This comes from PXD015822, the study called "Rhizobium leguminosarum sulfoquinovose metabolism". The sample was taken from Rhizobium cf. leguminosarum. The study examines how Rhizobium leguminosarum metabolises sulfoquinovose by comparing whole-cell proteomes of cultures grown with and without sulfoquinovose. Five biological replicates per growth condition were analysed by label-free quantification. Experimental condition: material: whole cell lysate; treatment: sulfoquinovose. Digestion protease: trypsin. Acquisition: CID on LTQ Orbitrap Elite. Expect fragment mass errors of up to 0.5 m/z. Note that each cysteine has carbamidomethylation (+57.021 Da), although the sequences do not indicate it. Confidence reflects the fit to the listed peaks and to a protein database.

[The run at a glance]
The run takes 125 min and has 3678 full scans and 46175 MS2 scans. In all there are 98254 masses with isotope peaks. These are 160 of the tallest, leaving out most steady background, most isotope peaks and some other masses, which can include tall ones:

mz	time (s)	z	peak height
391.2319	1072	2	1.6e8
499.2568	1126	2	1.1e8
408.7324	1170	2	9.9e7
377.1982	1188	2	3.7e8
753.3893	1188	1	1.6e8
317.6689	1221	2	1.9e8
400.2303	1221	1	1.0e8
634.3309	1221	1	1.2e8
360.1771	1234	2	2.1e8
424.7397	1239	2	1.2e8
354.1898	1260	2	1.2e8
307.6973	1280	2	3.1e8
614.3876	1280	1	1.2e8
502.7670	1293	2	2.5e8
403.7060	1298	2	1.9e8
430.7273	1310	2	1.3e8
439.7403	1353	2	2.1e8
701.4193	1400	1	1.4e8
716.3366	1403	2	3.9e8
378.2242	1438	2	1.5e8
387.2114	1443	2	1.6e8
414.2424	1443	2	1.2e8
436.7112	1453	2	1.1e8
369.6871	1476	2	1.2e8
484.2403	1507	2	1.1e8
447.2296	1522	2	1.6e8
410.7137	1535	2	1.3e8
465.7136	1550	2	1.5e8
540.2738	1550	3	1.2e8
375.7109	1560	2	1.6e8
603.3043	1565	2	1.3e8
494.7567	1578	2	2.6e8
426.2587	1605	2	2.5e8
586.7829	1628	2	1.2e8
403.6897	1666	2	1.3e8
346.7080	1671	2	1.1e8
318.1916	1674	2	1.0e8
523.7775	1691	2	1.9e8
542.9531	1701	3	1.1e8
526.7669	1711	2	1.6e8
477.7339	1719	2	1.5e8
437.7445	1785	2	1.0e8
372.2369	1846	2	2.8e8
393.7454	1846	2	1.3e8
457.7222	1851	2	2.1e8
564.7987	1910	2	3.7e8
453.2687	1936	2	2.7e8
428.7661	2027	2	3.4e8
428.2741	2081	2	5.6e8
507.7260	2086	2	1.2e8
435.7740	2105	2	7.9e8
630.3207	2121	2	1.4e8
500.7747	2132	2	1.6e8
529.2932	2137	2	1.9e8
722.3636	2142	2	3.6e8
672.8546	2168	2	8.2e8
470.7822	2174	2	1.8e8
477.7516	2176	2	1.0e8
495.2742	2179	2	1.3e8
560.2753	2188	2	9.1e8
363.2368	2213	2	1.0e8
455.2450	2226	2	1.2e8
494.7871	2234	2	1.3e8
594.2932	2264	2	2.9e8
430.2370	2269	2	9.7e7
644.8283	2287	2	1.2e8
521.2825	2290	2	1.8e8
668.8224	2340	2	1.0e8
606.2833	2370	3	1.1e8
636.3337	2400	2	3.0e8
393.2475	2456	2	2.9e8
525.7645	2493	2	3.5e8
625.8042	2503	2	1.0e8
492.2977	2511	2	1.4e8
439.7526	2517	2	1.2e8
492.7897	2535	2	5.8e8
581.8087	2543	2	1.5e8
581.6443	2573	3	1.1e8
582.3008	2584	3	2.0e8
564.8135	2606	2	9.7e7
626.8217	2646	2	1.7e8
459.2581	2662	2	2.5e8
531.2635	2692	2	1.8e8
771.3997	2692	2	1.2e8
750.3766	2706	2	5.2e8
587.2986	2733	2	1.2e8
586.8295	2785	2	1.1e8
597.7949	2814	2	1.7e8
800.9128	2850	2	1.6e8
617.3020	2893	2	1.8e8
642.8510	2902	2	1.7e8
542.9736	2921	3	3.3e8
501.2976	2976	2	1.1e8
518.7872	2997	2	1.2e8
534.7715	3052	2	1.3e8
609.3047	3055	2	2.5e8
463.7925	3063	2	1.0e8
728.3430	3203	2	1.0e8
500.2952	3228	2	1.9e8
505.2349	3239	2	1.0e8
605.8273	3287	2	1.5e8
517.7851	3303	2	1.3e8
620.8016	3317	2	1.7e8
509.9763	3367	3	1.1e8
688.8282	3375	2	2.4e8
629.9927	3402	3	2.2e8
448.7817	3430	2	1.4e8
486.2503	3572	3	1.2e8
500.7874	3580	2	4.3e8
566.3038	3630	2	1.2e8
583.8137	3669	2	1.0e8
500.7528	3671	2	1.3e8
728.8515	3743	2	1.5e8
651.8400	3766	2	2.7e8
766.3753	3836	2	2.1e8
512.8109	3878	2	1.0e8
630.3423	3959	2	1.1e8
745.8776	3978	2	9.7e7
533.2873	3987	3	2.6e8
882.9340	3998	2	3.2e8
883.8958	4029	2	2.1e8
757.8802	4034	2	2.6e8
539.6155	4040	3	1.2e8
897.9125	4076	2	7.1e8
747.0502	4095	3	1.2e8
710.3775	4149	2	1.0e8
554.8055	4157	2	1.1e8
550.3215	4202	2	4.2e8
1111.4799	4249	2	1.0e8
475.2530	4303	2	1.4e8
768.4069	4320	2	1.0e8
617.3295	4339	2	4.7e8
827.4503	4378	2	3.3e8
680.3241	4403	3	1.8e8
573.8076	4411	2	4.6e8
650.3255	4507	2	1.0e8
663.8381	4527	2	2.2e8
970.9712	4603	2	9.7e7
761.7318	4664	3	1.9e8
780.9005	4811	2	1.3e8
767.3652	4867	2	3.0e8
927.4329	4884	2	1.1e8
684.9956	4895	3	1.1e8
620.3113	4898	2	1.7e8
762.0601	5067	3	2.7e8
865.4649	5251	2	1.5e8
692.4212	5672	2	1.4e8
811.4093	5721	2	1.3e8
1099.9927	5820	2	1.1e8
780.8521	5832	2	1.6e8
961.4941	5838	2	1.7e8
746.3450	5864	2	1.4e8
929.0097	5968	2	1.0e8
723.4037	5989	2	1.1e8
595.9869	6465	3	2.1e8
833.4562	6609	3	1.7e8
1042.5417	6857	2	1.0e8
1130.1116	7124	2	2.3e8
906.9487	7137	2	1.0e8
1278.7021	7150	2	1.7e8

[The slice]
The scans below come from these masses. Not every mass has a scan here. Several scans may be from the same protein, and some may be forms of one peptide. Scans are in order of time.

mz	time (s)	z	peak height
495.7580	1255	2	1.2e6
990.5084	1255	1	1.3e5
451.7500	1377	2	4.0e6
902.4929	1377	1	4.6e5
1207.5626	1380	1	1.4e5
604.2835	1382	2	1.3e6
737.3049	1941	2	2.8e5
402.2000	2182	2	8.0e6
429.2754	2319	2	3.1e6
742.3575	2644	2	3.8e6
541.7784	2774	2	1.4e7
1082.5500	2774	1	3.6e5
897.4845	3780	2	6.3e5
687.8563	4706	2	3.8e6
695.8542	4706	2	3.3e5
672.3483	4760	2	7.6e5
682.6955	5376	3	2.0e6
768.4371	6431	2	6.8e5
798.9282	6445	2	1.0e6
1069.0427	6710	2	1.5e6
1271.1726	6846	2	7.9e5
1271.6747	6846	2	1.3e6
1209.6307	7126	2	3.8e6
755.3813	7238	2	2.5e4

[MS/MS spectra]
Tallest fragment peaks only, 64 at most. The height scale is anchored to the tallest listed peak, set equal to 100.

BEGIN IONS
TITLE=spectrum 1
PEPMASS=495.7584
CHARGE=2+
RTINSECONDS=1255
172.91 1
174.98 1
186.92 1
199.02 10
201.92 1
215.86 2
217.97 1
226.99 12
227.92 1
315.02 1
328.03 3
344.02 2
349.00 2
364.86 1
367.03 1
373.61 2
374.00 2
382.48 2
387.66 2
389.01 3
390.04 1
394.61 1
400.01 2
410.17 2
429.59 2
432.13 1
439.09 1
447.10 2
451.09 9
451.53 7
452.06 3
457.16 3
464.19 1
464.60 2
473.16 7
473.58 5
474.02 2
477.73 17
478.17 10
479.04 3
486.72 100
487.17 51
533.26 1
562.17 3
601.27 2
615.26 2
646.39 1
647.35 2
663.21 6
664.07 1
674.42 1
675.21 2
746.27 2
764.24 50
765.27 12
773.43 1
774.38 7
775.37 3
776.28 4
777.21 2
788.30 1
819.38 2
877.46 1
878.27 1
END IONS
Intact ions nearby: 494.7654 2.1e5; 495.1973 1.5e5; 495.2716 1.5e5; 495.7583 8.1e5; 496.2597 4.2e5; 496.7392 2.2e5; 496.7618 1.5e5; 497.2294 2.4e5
Ions assigned:
663.21,y7
764.24,y8
226.99,b2
328.03,b3
746.27,y8-H2O
199.02,a2
486.72,p-H2O^2
664.07,y7 iso1
765.27,y8 iso1
Candidate peptides:
1) LLTADSADGK, 0.95
Protein: Lipid kinase (A4U53_16710, A0A179BWS6, Rhizobium leguminosarum)

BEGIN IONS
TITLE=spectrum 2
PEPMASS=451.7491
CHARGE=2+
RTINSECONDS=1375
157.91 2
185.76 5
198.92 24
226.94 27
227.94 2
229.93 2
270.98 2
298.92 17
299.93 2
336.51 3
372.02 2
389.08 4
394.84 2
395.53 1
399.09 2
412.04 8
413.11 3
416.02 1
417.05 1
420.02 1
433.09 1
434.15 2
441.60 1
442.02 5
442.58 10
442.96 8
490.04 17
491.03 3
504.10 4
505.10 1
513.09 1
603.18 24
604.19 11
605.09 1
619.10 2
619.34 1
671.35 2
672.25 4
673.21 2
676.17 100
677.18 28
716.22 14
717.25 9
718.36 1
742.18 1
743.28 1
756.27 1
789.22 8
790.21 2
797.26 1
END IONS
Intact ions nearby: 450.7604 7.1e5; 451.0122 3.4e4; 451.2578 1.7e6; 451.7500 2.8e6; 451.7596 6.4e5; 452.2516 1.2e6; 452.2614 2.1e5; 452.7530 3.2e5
Ions assigned:
504.10,y5
676.17,y7
789.22,y8
226.94,b2
399.09,b4
756.27,b8
198.92,a2
442.58,p-H2O^2
505.10,y5 iso1
677.18,y7 iso1
790.21,y8 iso1
Candidate peptides:
1) ILGDSGNVK, 0.99
Protein: Lipid kinase (A4U53_16710, A0A179BWS6, Rhizobium leguminosarum)

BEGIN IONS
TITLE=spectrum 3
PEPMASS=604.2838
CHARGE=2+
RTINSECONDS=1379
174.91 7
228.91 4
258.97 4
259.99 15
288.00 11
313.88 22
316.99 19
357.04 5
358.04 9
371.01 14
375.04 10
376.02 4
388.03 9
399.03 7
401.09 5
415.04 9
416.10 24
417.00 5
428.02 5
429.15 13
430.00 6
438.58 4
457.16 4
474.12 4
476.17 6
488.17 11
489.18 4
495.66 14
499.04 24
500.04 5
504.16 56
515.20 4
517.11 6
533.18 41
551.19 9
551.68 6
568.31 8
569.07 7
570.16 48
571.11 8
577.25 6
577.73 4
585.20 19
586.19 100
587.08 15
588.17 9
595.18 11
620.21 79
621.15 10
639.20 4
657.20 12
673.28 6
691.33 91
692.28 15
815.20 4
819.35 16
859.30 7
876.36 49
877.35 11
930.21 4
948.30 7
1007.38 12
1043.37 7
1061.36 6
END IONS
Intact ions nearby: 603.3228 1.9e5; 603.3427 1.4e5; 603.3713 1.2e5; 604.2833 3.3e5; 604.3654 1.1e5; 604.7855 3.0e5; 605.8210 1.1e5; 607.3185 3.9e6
Ions assigned:
259.99,y2
375.04,y3
476.17,y4
533.18,y5
620.21,y6
691.33,y7
819.35,y8
876.36,y9
438.58,y9^2
1007.38,y10
504.16,y10^2
517.11,b5
588.17,b6
948.30,b10
357.04,y3-H2O
358.04,y3-NH3
515.20,y5-H2O
673.28,y7-H2O
859.30,y9-NH3
313.88,b3-H2O
371.01,b4-H2O
499.04,b5-H2O
570.16,b6-H2O
657.20,b7-H2O
815.20,b9-H2O
930.21,b10-H2O
1043.37,b11-H2O
595.18,p-H2O^2
621.15,y6 iso1
692.28,y7 iso1
877.35,y9 iso1
Candidate peptides:
1) EAMGQASGTDLK, 0.99
Protein: Lipid kinase (A4U53_16710, A0A179BWS6, Rhizobium leguminosarum)

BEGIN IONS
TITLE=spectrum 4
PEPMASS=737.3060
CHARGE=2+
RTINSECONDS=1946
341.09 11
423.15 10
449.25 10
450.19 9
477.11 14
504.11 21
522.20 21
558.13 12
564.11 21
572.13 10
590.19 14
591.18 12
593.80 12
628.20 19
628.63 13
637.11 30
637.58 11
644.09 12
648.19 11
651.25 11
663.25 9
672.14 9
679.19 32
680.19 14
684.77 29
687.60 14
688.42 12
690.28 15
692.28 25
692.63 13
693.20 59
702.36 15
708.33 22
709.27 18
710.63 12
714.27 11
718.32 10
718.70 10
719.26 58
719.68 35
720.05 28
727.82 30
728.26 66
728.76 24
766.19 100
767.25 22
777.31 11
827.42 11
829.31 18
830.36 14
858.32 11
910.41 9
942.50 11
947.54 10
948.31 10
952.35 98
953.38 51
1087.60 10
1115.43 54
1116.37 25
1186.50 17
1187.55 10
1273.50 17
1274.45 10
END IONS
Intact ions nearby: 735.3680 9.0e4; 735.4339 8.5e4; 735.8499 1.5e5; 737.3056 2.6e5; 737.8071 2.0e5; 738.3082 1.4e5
Ions assigned:
450.19,y3
564.11,y4
679.19,y5
766.19,y6
952.35,y7
1115.43,y8
1186.50,y9
593.80,y9^2
1273.50,y10
637.11,y10^2
522.20,b5
708.33,b6
910.41,b8
341.09,b4-H2O
690.28,b6-H2O
777.31,b7-H2O
728.26,p-H2O^2
680.19,y5 iso1
767.25,y6 iso1
953.38,y7 iso1
1116.37,y8 iso1
1187.55,y9 iso1
1274.45,y10 iso1
Candidate peptides:
1) VTSAYWSDNCDR, 0.99
Protein: Sarcosine oxidase subunit alpha (HLI17_04525, A0A7Y2R1E5, Rhizobium laguerreae)

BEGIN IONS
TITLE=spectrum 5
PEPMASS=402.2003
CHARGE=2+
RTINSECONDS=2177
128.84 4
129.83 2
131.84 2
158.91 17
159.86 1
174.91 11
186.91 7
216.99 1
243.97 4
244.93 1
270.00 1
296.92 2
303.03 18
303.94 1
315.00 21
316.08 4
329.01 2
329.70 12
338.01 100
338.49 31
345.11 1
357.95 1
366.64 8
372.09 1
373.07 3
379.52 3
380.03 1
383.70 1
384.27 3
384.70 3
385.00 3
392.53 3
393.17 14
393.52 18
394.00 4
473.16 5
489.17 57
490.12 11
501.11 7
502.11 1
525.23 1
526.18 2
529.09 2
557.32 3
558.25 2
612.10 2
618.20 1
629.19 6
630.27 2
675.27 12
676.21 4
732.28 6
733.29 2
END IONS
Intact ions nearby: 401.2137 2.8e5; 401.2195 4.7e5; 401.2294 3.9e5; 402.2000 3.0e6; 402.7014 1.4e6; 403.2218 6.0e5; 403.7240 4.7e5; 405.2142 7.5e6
Ions assigned: -
Candidate peptides: no confident match

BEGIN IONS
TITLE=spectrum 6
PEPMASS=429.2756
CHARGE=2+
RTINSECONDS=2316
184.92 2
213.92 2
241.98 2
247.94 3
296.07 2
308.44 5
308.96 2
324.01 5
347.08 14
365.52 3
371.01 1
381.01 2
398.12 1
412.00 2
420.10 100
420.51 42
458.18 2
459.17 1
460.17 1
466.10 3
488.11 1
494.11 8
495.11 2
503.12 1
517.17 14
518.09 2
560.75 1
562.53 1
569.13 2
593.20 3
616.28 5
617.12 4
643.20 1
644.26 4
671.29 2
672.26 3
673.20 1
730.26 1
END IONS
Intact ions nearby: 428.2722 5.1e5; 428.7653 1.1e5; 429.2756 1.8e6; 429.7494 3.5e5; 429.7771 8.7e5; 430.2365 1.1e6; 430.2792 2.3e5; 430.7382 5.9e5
Ions assigned:
247.94,y2
347.08,y3
517.17,y5
616.28,y6
324.01,b3-NH3
494.11,b5-NH3
593.20,b6-NH3
420.10,p-H2O^2
495.11,b5-NH3 iso1
518.09,y5 iso1
Candidate peptides:
1) QLVGLVTK, 0.90
Protein: Sarcosine oxidase subunit alpha (HLI17_04525, A0A7Y2R1E5, Rhizobium laguerreae)

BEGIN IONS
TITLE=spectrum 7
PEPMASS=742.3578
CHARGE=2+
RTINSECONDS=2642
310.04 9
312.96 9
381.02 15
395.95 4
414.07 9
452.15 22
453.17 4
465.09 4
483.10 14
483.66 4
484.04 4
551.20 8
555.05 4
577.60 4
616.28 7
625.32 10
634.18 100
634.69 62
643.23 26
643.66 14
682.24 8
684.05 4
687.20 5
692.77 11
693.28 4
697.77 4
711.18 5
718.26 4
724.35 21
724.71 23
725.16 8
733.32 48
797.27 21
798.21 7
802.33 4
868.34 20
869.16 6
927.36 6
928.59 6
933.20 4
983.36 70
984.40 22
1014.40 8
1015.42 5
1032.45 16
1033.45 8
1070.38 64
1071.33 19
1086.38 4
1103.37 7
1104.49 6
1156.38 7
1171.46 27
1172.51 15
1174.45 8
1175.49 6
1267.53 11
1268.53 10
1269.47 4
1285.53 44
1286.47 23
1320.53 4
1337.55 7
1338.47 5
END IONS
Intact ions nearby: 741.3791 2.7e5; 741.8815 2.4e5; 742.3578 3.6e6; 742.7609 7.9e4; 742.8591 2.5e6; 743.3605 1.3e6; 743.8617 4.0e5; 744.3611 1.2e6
Ions assigned:
310.04,y2
381.02,y3
452.15,y4
551.20,y5
682.24,y6
797.27,y7
868.34,y8
983.36,y9
1070.38,y10
1171.46,y11
1285.53,y12
643.23,y12^2
692.77,y13^2
312.96,b3
414.07,b4
616.28,b6
687.20,b7
802.33,b8
933.20,b9
1032.45,b10
1103.37,b11
1174.45,b12
1337.55,b13
1267.53,y12-H2O
634.18,y12-H2O^2
1014.40,b10-H2O
1086.38,b11-NH3
1156.38,b12-H2O
1320.53,b13-NH3
483.10,b5-H2O or y9-H2O^2
733.32,p-H2O^2
453.17,y4 iso1
798.21,y7 iso1
869.16,y8 iso1
984.40,y9 iso1
1033.45,b10 iso1
1071.33,y10 iso1
1104.49,b11 iso1
1172.51,y11 iso1
1175.49,b12 iso1
1268.53,y12-H2O iso1
1286.47,y12 iso1
1338.47,b13 iso1
Candidate peptides:
1) VVNTSDADMVAAYK, 0.99
Protein: Lipid kinase (A4U53_16710, A0A179BWS6, Rhizobium leguminosarum)

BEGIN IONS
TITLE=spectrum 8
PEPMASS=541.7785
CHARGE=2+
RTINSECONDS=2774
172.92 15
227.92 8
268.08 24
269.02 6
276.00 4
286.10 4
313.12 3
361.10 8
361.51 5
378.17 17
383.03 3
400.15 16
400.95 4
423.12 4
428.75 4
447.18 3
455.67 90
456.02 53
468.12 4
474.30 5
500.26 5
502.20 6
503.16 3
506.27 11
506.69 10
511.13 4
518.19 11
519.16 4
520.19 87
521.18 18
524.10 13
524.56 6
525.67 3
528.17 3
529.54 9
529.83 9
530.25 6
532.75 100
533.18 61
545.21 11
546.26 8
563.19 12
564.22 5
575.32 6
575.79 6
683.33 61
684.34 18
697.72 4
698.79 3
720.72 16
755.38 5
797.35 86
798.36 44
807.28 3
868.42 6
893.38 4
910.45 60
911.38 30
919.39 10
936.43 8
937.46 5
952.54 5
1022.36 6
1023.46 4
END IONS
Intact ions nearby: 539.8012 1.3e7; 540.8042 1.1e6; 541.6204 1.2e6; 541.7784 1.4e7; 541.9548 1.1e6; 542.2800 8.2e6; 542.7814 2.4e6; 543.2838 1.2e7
Ions assigned:
276.00,y2
423.12,y3
520.19,y4
683.33,y5
797.35,y6
910.45,y7
455.67,y7^2
506.27,y8^2
172.92,b2
286.10,b3
400.15,b4
563.19,b5
807.28,b7
936.43,b8
502.20,y4-H2O
893.38,y7-NH3
268.08,b3-H2O
545.21,b5-H2O
919.39,b8-NH3
532.75,p-H2O^2
521.18,y4 iso1
564.22,b5 iso1
684.34,y5 iso1
798.36,y6 iso1
911.38,y7 iso1
937.46,b8 iso1
Candidate peptides:
1) ATINYPFEK, 0.99
Protein: NADH-quinone oxidoreductase subunit I (nuoI, A0A7Y2R2F5, Rhizobium laguerreae)

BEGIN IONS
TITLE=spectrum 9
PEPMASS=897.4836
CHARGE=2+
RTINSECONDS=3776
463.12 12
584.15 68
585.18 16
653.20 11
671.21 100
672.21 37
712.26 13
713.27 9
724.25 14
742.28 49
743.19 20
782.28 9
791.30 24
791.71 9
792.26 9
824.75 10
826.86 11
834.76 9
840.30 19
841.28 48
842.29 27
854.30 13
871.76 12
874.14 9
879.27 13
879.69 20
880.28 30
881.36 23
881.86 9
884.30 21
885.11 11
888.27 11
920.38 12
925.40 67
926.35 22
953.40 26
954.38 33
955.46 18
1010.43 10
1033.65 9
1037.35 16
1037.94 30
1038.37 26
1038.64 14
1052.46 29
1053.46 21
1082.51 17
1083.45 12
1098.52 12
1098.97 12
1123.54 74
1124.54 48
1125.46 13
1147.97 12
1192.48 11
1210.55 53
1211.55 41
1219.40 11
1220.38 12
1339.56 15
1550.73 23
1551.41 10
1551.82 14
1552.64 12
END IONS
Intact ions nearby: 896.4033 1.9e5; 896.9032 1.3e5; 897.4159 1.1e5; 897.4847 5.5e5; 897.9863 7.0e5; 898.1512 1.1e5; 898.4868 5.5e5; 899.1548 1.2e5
Ions assigned:
584.15,y5
671.21,y6
742.28,y7
841.28,y8
954.38,y9
1082.51,y10
1210.55,y12
1339.56,y13
791.30,y15^2
712.26,b7
840.30,b8
953.40,b9
1052.46,b10
1123.54,b11
1550.73,b15
653.20,y6-H2O
724.25,y7-H2O
1192.48,y12-H2O or b12-H2O
888.27,p-H2O^2
585.18,y5 iso1
672.21,y6 iso1
743.19,y7 iso1
842.29,y8 iso1
955.46,y9 iso1
1053.46,b10 iso1
1083.45,y10 iso1
1124.54,b11 iso1
1211.55,y12 iso1
Candidate peptides:
1) LVLEEGAQIVASPNEPK, 0.99
Protein: Sarcosine oxidase subunit alpha (HLI17_04525, A0A7Y2R1E5, Rhizobium laguerreae)

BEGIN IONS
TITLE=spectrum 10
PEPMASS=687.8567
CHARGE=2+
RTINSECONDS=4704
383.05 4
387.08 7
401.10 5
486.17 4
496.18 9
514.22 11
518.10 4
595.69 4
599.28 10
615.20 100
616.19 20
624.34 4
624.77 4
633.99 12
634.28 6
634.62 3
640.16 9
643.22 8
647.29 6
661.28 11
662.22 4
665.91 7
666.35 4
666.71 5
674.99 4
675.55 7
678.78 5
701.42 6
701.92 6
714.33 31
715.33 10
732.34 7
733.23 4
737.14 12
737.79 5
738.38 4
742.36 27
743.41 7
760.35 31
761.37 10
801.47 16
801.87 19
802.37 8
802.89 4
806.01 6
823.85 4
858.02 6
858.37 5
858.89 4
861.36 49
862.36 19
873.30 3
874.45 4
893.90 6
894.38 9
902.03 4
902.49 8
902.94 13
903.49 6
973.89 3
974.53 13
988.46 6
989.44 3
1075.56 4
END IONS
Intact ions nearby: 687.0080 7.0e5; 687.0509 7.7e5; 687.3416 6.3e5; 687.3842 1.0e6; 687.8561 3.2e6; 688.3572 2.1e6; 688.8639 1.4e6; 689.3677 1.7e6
Ions assigned:
387.08,y3
518.10,y4
615.20,y5
714.33,y6
861.36,y7
974.53,y8
1075.56,y9
401.10,b4
514.22,b5
661.28,b6
760.35,b7
988.46,b9
383.05,b4-H2O
496.18,b5-H2O
643.22,b6-H2O
742.36,b7-H2O
486.17,a5
732.34,a7
616.19,y5 iso1
662.22,b6 iso1
715.33,y6 iso1
743.41,b7-H2O iso1
761.37,b7 iso1
862.36,y7 iso1
989.44,b9 iso1
Candidate peptides:
1) IGETLFVPMPDR, 0.99
Protein: Sarcosine oxidase subunit alpha (HLI17_04525, A0A7Y2R1E5, Rhizobium laguerreae)

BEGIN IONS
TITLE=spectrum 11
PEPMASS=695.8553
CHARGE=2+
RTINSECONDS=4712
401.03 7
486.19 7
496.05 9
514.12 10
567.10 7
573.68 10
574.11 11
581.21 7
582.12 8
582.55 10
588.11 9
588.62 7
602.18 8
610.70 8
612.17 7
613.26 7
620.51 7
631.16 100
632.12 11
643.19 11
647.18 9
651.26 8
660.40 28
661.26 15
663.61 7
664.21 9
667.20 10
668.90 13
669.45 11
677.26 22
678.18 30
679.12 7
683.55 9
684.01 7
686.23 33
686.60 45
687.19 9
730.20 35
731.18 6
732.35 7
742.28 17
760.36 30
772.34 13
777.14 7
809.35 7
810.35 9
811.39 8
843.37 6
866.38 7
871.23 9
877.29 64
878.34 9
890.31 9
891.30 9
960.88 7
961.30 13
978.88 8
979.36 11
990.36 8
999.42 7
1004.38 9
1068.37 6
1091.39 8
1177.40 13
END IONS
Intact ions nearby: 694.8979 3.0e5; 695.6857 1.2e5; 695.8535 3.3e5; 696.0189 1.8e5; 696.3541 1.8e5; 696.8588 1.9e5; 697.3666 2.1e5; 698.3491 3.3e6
Compared with scan 10, this peptide measures about 16.00 Da heavier. Shared peaks include that scan's b4, b5 and b7. Moved by the same mass: that scan's b9 to 1004.38, y5 to 631.16, y6 to 730.20, y7 to 877.29, y8 to 990.36.
Ions assigned:
631.16,y5
730.20,y6
877.29,y7
990.36,y8
1091.39,y9
610.70,y10^2
401.03,b4
514.12,b5
760.36,b7
1004.38,b9
613.26,y5-H2O
643.19,b6-H2O
742.28,b7-H2O
486.19,a5
732.35,a7
686.60,p-H2O^2
632.12,y5 iso1
731.18,y6 iso1
878.34,y7 iso1
Candidate peptides:
1) IGETLFVPM[Oxidation]PDR, 0.99
Protein: Sarcosine oxidase subunit alpha (HLI17_04525, A0A7Y2R1E5, Rhizobium laguerreae)

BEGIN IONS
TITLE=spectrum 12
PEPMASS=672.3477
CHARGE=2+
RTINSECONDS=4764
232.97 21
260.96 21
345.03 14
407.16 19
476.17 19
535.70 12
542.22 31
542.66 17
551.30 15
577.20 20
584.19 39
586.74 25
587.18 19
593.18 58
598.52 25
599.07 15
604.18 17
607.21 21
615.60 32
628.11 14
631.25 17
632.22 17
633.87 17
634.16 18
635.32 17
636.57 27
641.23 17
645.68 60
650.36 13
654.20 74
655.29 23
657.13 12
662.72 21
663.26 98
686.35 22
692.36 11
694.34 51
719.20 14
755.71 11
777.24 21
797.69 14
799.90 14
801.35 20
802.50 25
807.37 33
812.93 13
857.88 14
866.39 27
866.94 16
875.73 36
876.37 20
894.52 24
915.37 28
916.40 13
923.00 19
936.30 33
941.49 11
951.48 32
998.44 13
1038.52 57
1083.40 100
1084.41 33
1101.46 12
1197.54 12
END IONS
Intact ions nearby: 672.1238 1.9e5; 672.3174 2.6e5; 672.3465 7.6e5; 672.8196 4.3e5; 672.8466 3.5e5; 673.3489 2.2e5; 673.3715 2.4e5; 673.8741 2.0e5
Ions assigned:
407.16,y3
607.21,y5
694.34,y6
807.37,y7
894.52,y8
951.48,y9
476.17,y9^2
1038.52,y10
593.18,y11^2
650.36,b7
1197.54,b12
632.22,b7-H2O
719.20,b8-H2O
663.26,p-H2O^2
Candidate peptides:
1) ASM[Oxidation]SGSISSLFLK, 0.99
Protein: NADH-quinone oxidoreductase subunit I (nuoI, A0A7Y2R2F5, Rhizobium laguerreae)

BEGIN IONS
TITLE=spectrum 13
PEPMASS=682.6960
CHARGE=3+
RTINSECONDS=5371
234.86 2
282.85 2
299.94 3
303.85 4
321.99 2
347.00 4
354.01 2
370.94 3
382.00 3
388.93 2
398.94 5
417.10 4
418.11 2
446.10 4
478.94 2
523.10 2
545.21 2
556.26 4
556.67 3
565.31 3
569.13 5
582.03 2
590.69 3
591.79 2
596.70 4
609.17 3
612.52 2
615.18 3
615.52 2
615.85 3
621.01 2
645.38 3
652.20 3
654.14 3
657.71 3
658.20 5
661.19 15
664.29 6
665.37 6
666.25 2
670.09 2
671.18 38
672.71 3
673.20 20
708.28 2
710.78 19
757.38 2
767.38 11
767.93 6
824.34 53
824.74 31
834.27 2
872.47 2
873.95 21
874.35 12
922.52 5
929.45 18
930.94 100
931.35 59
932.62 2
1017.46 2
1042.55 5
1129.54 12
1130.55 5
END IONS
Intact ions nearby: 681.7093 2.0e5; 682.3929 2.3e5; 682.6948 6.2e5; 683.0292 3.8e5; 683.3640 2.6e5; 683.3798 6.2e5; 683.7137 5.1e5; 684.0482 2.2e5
Ions assigned:
661.19,y11^2
710.78,y12^2
767.38,y13^2
824.34,y14^2
873.95,y15^2
930.94,y16^2
Candidate peptides:
1) GQNVNLVEFSVSHYLLAR, 0.90
Protein: Lipid kinase (A4U53_16710, A0A179BWS6, Rhizobium leguminosarum)

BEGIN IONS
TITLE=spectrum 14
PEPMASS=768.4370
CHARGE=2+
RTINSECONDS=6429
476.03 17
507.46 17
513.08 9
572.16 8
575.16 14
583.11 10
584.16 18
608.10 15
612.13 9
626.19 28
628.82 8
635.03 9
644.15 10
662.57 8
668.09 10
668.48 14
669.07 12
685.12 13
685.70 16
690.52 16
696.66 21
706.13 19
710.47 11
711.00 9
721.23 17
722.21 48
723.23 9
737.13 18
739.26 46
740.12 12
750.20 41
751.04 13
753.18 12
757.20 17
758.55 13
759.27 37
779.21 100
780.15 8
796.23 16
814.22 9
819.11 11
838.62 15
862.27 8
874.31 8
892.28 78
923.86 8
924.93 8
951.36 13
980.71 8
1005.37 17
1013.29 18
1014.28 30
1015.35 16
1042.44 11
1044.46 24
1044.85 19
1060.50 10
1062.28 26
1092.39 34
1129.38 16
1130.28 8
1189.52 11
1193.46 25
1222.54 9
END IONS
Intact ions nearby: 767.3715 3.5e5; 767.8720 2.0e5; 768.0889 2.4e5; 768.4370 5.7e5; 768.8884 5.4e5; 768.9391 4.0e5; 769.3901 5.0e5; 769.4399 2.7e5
Ions assigned:
476.03,y4
575.16,y5
722.21,y6
779.21,y7
892.28,y8
1005.37,y9
1092.39,y10
1193.46,y11
644.15,b7
757.20,b8
814.22,b9
1189.52,b12
874.31,y8-H2O
513.08,b6-H2O
626.19,b7-H2O
739.26,b8-H2O
796.23,b9-H2O
1042.44,b11-H2O
759.27,p-H2O^2
723.23,y6 iso1
740.12,b8-H2O iso1
780.15,y7 iso1
Candidate peptides:
1) GTALTSIIGFVELSK, 0.99
Protein: Amino acid ABC transporter permease (A4U53_03245, A0A179BKL4, Rhizobium leguminosarum)

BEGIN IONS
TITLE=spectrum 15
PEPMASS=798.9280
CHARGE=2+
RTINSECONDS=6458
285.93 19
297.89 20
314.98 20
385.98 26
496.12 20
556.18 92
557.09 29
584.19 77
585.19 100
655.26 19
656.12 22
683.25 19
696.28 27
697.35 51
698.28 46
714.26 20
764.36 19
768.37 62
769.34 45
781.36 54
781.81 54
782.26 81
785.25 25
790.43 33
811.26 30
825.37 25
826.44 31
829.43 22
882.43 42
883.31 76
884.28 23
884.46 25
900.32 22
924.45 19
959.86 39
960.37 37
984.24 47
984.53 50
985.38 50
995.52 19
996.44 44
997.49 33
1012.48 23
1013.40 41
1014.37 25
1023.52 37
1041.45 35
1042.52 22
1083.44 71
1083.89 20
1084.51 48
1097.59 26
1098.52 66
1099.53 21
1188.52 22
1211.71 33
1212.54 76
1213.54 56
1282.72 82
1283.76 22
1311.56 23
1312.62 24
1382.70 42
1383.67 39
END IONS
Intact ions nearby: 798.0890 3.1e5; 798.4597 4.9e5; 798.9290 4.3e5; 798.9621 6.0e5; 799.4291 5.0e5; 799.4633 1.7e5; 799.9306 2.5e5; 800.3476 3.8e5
Ions assigned:
556.18,y4
655.26,y5
768.37,y6
883.31,y7
984.53,y8
1083.44,y9
1212.54,y10
1311.56,y11
656.12,y11^2
1382.70,y12
285.93,b3
714.26,b7
829.43,b8
1041.45,b10
1188.52,b11
496.12,b5-H2O
696.28,b7-H2O
924.45,b9-H2O
1023.52,b10-H2O
557.09,y4 iso1
884.28,y7 iso1
1042.52,b10 iso1
1213.54,y10 iso1
1312.62,y11 iso1
1383.67,y12 iso1
Candidate peptides:
1) TIAVEVTDLVFFDK, 0.99
Protein: Sarcosine oxidase subunit alpha (HLI17_04525, A0A7Y2R1E5, Rhizobium laguerreae)

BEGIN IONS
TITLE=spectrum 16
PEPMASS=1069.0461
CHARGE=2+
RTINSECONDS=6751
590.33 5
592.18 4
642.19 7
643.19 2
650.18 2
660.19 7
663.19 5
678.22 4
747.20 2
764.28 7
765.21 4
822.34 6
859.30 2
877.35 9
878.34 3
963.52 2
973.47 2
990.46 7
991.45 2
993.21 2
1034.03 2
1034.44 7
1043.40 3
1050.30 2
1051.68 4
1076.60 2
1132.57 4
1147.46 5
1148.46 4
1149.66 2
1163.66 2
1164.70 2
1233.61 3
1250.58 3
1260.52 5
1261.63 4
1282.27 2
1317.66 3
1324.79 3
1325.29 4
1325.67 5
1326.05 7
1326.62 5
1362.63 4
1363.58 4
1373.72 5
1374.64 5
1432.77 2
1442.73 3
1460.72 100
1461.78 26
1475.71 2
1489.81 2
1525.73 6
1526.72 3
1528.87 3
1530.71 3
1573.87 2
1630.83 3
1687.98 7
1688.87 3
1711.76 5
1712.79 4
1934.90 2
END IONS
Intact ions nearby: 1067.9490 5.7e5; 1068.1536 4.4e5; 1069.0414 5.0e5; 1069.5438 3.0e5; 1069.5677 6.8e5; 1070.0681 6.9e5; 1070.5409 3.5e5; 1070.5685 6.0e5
Relative to scan 1, this peptide measures about 1146.58 Da heavier. Recurring here: that scan's y7 and y8. Shifted by that mass: scan 1's b2 to 1373.72 (b13 here).
Ions assigned:
592.18,y6
663.19,y7
764.28,y8
877.35,y9
990.46,y10
1132.57,y12
1233.61,y13
1362.63,y14
1525.73,y15
1711.76,y16
1076.60,b10
1147.46,b11
1260.52,b12
1373.72,b13
859.30,y9-H2O
973.47,y10-NH3
1043.40,y11-H2O
1934.90,y19-H2O
765.21,y8 iso1
878.34,y9 iso1
991.45,y10 iso1
1148.46,b11 iso1
1261.63,b12 iso1
1363.58,y14 iso1
1374.64,b13 iso1
1526.72,y15 iso1
1712.79,y16 iso1
Candidate peptides:
1) ALAGIWYETAALLTADSADGK, 0.99
Protein: Lipid kinase (A4U53_16710, A0A179BWS6, Rhizobium leguminosarum)

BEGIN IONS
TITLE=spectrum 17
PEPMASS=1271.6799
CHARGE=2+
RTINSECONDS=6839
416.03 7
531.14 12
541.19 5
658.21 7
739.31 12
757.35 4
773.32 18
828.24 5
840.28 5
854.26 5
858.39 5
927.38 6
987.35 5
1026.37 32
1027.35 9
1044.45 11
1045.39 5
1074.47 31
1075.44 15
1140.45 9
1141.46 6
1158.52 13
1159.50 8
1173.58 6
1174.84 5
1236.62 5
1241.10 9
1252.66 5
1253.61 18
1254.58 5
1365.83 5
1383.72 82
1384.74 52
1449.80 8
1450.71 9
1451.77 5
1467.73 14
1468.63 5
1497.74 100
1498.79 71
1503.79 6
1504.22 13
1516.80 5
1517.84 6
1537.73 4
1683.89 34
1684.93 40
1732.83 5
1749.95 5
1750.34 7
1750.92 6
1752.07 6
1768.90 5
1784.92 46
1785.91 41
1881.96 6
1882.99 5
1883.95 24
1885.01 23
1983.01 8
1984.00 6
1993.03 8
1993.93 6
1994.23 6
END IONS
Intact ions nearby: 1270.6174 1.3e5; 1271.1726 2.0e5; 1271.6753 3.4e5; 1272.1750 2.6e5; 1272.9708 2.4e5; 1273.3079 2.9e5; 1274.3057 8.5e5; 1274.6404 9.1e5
Ions assigned:
531.14,y5
773.32,y7
987.35,y9
1074.47,y10
1173.58,y11
1383.72,y13
1497.74,y14
1683.89,y15
1784.92,y16
1883.95,y17
658.21,b7
757.35,b8
858.39,b9
1044.45,b10
1158.52,b11
1467.73,b14
1768.90,b17
1881.96,b18
1365.83,y13-H2O
541.19,b6-H2O
739.31,b8-H2O
840.28,b9-H2O
1026.37,b10-H2O
1140.45,b11-H2O
1449.80,b14-H2O
1450.71,b14-NH3
1537.73,b15-NH3
1750.92,b17-H2O
1993.03,b19-H2O
1027.35,b10-H2O iso1
1045.39,b10 iso1
1075.44,y10 iso1
1159.50,b11 iso1
1384.74,y13 iso1
1451.77,b14-NH3 iso1
1468.63,b14 iso1
1498.79,y14 iso1
1684.93,y15 iso1
1752.07,b17-H2O iso1
1785.91,y16 iso1
1882.99,b18 iso1
1885.01,y17 iso1
Candidate peptides:
1) TADVTAVVTWNPLVSTILEDPTAK isolated at M+1, 0.99
Protein: Lipid kinase (A4U53_16710, A0A179BWS6, Rhizobium leguminosarum)

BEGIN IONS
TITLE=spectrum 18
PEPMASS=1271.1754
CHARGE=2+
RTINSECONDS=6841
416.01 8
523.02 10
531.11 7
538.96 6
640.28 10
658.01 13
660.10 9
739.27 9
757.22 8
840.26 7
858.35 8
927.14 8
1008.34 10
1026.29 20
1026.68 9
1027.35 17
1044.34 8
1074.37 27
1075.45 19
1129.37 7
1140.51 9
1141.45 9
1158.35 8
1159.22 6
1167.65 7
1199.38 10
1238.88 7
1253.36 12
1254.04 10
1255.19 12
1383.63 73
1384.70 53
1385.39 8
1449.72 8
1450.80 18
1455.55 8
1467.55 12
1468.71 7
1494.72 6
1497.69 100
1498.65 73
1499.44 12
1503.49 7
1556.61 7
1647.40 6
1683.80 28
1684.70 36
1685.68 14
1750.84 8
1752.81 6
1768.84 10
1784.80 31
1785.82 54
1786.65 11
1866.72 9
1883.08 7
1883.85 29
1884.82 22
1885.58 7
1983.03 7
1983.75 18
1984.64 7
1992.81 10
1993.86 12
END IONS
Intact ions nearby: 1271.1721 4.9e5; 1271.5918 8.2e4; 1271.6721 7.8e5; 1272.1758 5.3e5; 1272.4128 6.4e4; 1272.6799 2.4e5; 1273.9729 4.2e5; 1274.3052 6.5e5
Ions assigned:
416.01,y4
660.10,y6
1074.37,y10
1383.63,y13
1497.69,y14
1683.80,y15
1784.80,y16
1883.85,y17
757.22,b8
858.35,b9
1044.34,b10
1158.35,b11
1467.55,b14
1768.84,b17
640.28,b7-H2O
739.27,b8-H2O
840.26,b9-H2O
1026.29,b10-H2O
1140.51,b11-H2O
1449.72,b14-H2O
1750.84,b17-H2O
1075.45,y10 iso1
1159.22,b11 iso1
1384.70,y13 iso1
1468.71,b14 iso1
1498.65,y14 iso1
1684.70,y15 iso1
1884.82,y17 iso1
Candidate peptides:
1) TADVTAVVTWNPLVSTILEDPTAK, 0.99
Protein: Lipid kinase (A4U53_16710, A0A179BWS6, Rhizobium leguminosarum)

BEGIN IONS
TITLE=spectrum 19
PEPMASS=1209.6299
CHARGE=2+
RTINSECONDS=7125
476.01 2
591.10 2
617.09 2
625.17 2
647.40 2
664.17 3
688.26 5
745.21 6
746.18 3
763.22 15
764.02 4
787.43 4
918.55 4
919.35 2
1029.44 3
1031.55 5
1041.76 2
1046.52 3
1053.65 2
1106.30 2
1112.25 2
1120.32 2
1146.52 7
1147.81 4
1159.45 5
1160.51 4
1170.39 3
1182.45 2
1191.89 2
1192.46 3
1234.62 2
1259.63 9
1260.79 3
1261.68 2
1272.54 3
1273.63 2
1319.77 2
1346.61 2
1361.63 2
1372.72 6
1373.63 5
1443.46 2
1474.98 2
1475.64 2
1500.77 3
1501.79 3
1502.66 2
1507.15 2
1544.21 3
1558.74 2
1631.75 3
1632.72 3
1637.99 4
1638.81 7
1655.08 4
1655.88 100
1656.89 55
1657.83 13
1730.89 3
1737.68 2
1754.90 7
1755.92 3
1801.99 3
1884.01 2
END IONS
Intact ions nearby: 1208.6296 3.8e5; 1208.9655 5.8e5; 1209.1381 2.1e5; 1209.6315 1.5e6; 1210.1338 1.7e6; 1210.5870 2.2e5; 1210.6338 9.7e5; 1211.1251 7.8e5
Ions assigned:
688.26,y7
787.43,y8
918.55,y9
1031.55,y10
1146.52,y11
1259.63,y12
1372.72,y13
1501.79,y14
1558.74,y15
1655.88,y16
1754.90,y17
664.17,b6
763.22,b7
1046.52,b10
1159.45,b11
1272.54,b12
1500.77,b14
1631.75,b15
1730.89,b16
1638.81,y16-NH3
745.21,b7-H2O
1029.44,b10-NH3
764.02,b7 iso1
1160.51,b11 iso1
1260.79,y12 iso1
1273.63,b12 iso1
1373.63,y13 iso1
1502.66,y14 iso1
1632.72,b15 iso1
1656.89,y16 iso1
1755.92,y17 iso1
Candidate peptides:
1) VFDSSQVPGEIIDLMVANSGVLK, 0.99
Protein: Lipid kinase (A4U53_16710, A0A179BWS6, Rhizobium leguminosarum)

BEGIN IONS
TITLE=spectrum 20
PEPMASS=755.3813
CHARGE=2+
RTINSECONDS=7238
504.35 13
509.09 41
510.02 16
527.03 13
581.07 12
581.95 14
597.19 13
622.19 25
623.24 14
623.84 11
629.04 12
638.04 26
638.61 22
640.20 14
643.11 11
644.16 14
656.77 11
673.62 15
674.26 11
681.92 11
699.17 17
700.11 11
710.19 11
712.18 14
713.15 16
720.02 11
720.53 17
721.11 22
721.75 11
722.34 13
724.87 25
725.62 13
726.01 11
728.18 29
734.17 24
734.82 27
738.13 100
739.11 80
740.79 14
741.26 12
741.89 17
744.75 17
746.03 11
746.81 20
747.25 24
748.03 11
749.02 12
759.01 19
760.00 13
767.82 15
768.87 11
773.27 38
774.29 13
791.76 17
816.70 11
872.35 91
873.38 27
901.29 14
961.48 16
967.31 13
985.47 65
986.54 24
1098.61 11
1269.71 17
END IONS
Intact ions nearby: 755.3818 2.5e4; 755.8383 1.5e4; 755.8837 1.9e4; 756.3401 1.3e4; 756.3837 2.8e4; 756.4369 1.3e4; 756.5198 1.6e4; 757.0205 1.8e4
Ions assigned: -
Candidate peptides: no reliable match

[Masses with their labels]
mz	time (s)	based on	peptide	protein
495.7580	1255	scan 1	LLTADSADGK	Lipid kinase (A0A179BWS6)
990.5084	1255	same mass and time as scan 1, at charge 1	LLTADSADGK	Lipid kinase (A0A179BWS6)
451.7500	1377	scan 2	ILGDSGNVK	Lipid kinase (A0A179BWS6)
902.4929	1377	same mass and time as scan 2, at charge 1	ILGDSGNVK	Lipid kinase (A0A179BWS6)
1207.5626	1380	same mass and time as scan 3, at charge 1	EAMGQASGTDLK	Lipid kinase (A0A179BWS6)
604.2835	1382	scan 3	EAMGQASGTDLK	Lipid kinase (A0A179BWS6)
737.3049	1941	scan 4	VTSAYWSDNCDR	Sarcosine oxidase subunit alpha (A0A7Y2R1E5)
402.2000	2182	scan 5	unknown	-
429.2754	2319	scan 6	QLVGLVTK	Sarcosine oxidase subunit alpha (A0A7Y2R1E5)
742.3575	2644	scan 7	VVNTSDADMVAAYK	Lipid kinase (A0A179BWS6)
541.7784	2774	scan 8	ATINYPFEK	nuoI
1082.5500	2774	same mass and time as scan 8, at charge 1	ATINYPFEK	nuoI
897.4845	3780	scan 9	LVLEEGAQIVASPNEPK	Sarcosine oxidase subunit alpha (A0A7Y2R1E5)
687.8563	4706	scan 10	IGETLFVPMPDR	Sarcosine oxidase subunit alpha (A0A7Y2R1E5)
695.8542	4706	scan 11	IGETLFVPM[Oxidation]PDR	Sarcosine oxidase subunit alpha (A0A7Y2R1E5)
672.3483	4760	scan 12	ASM[Oxidation]SGSISSLFLK	nuoI
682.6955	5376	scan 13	GQNVNLVEFSVSHYLLAR	Lipid kinase (A0A179BWS6)
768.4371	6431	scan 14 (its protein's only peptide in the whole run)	GTALTSIIGFVELSK	Amino acid ABC transporter permease (A0A179BKL4) (rests on one peptide)
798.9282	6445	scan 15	TIAVEVTDLVFFDK	Sarcosine oxidase subunit alpha (A0A7Y2R1E5)
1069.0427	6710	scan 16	ALAGIWYETAALLTADSADGK	Lipid kinase (A0A179BWS6)
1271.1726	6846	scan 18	TADVTAVVTWNPLVSTILEDPTAK	Lipid kinase (A0A179BWS6)
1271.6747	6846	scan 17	TADVTAVVTWNPLVSTILEDPTAK isolated at M+1	Lipid kinase (A0A179BWS6)
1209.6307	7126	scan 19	VFDSSQVPGEIIDLMVANSGVLK	Lipid kinase (A0A179BWS6)
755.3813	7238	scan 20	unknown	-

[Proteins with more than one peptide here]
- Scans 1, 2, 3, 7, 13, 16, 17, 18 and 19: 8 peptides of Lipid kinase (A4U53_16710, A0A179BWS6, Rhizobium leguminosarum). These scans cover residues 135-152, 166-203, 205-227, 235-255, 259-270 and 333-341 of its 357 residues.
- Scans 4, 6, 9, 10, 11 and 15: 5 peptides of Sarcosine oxidase subunit alpha (HLI17_04525, A0A7Y2R1E5, Rhizobium laguerreae). These scans cover residues 905-912, 916-932, 940-951 and 965-990 of its 997 residues.
- Scans 8 and 12: 2 peptides of NADH-quinone oxidoreductase subunit I (nuoI, A0A7Y2R2F5, Rhizobium laguerreae). These scans cover residues 2-14 and 32-40 of its 163 residues.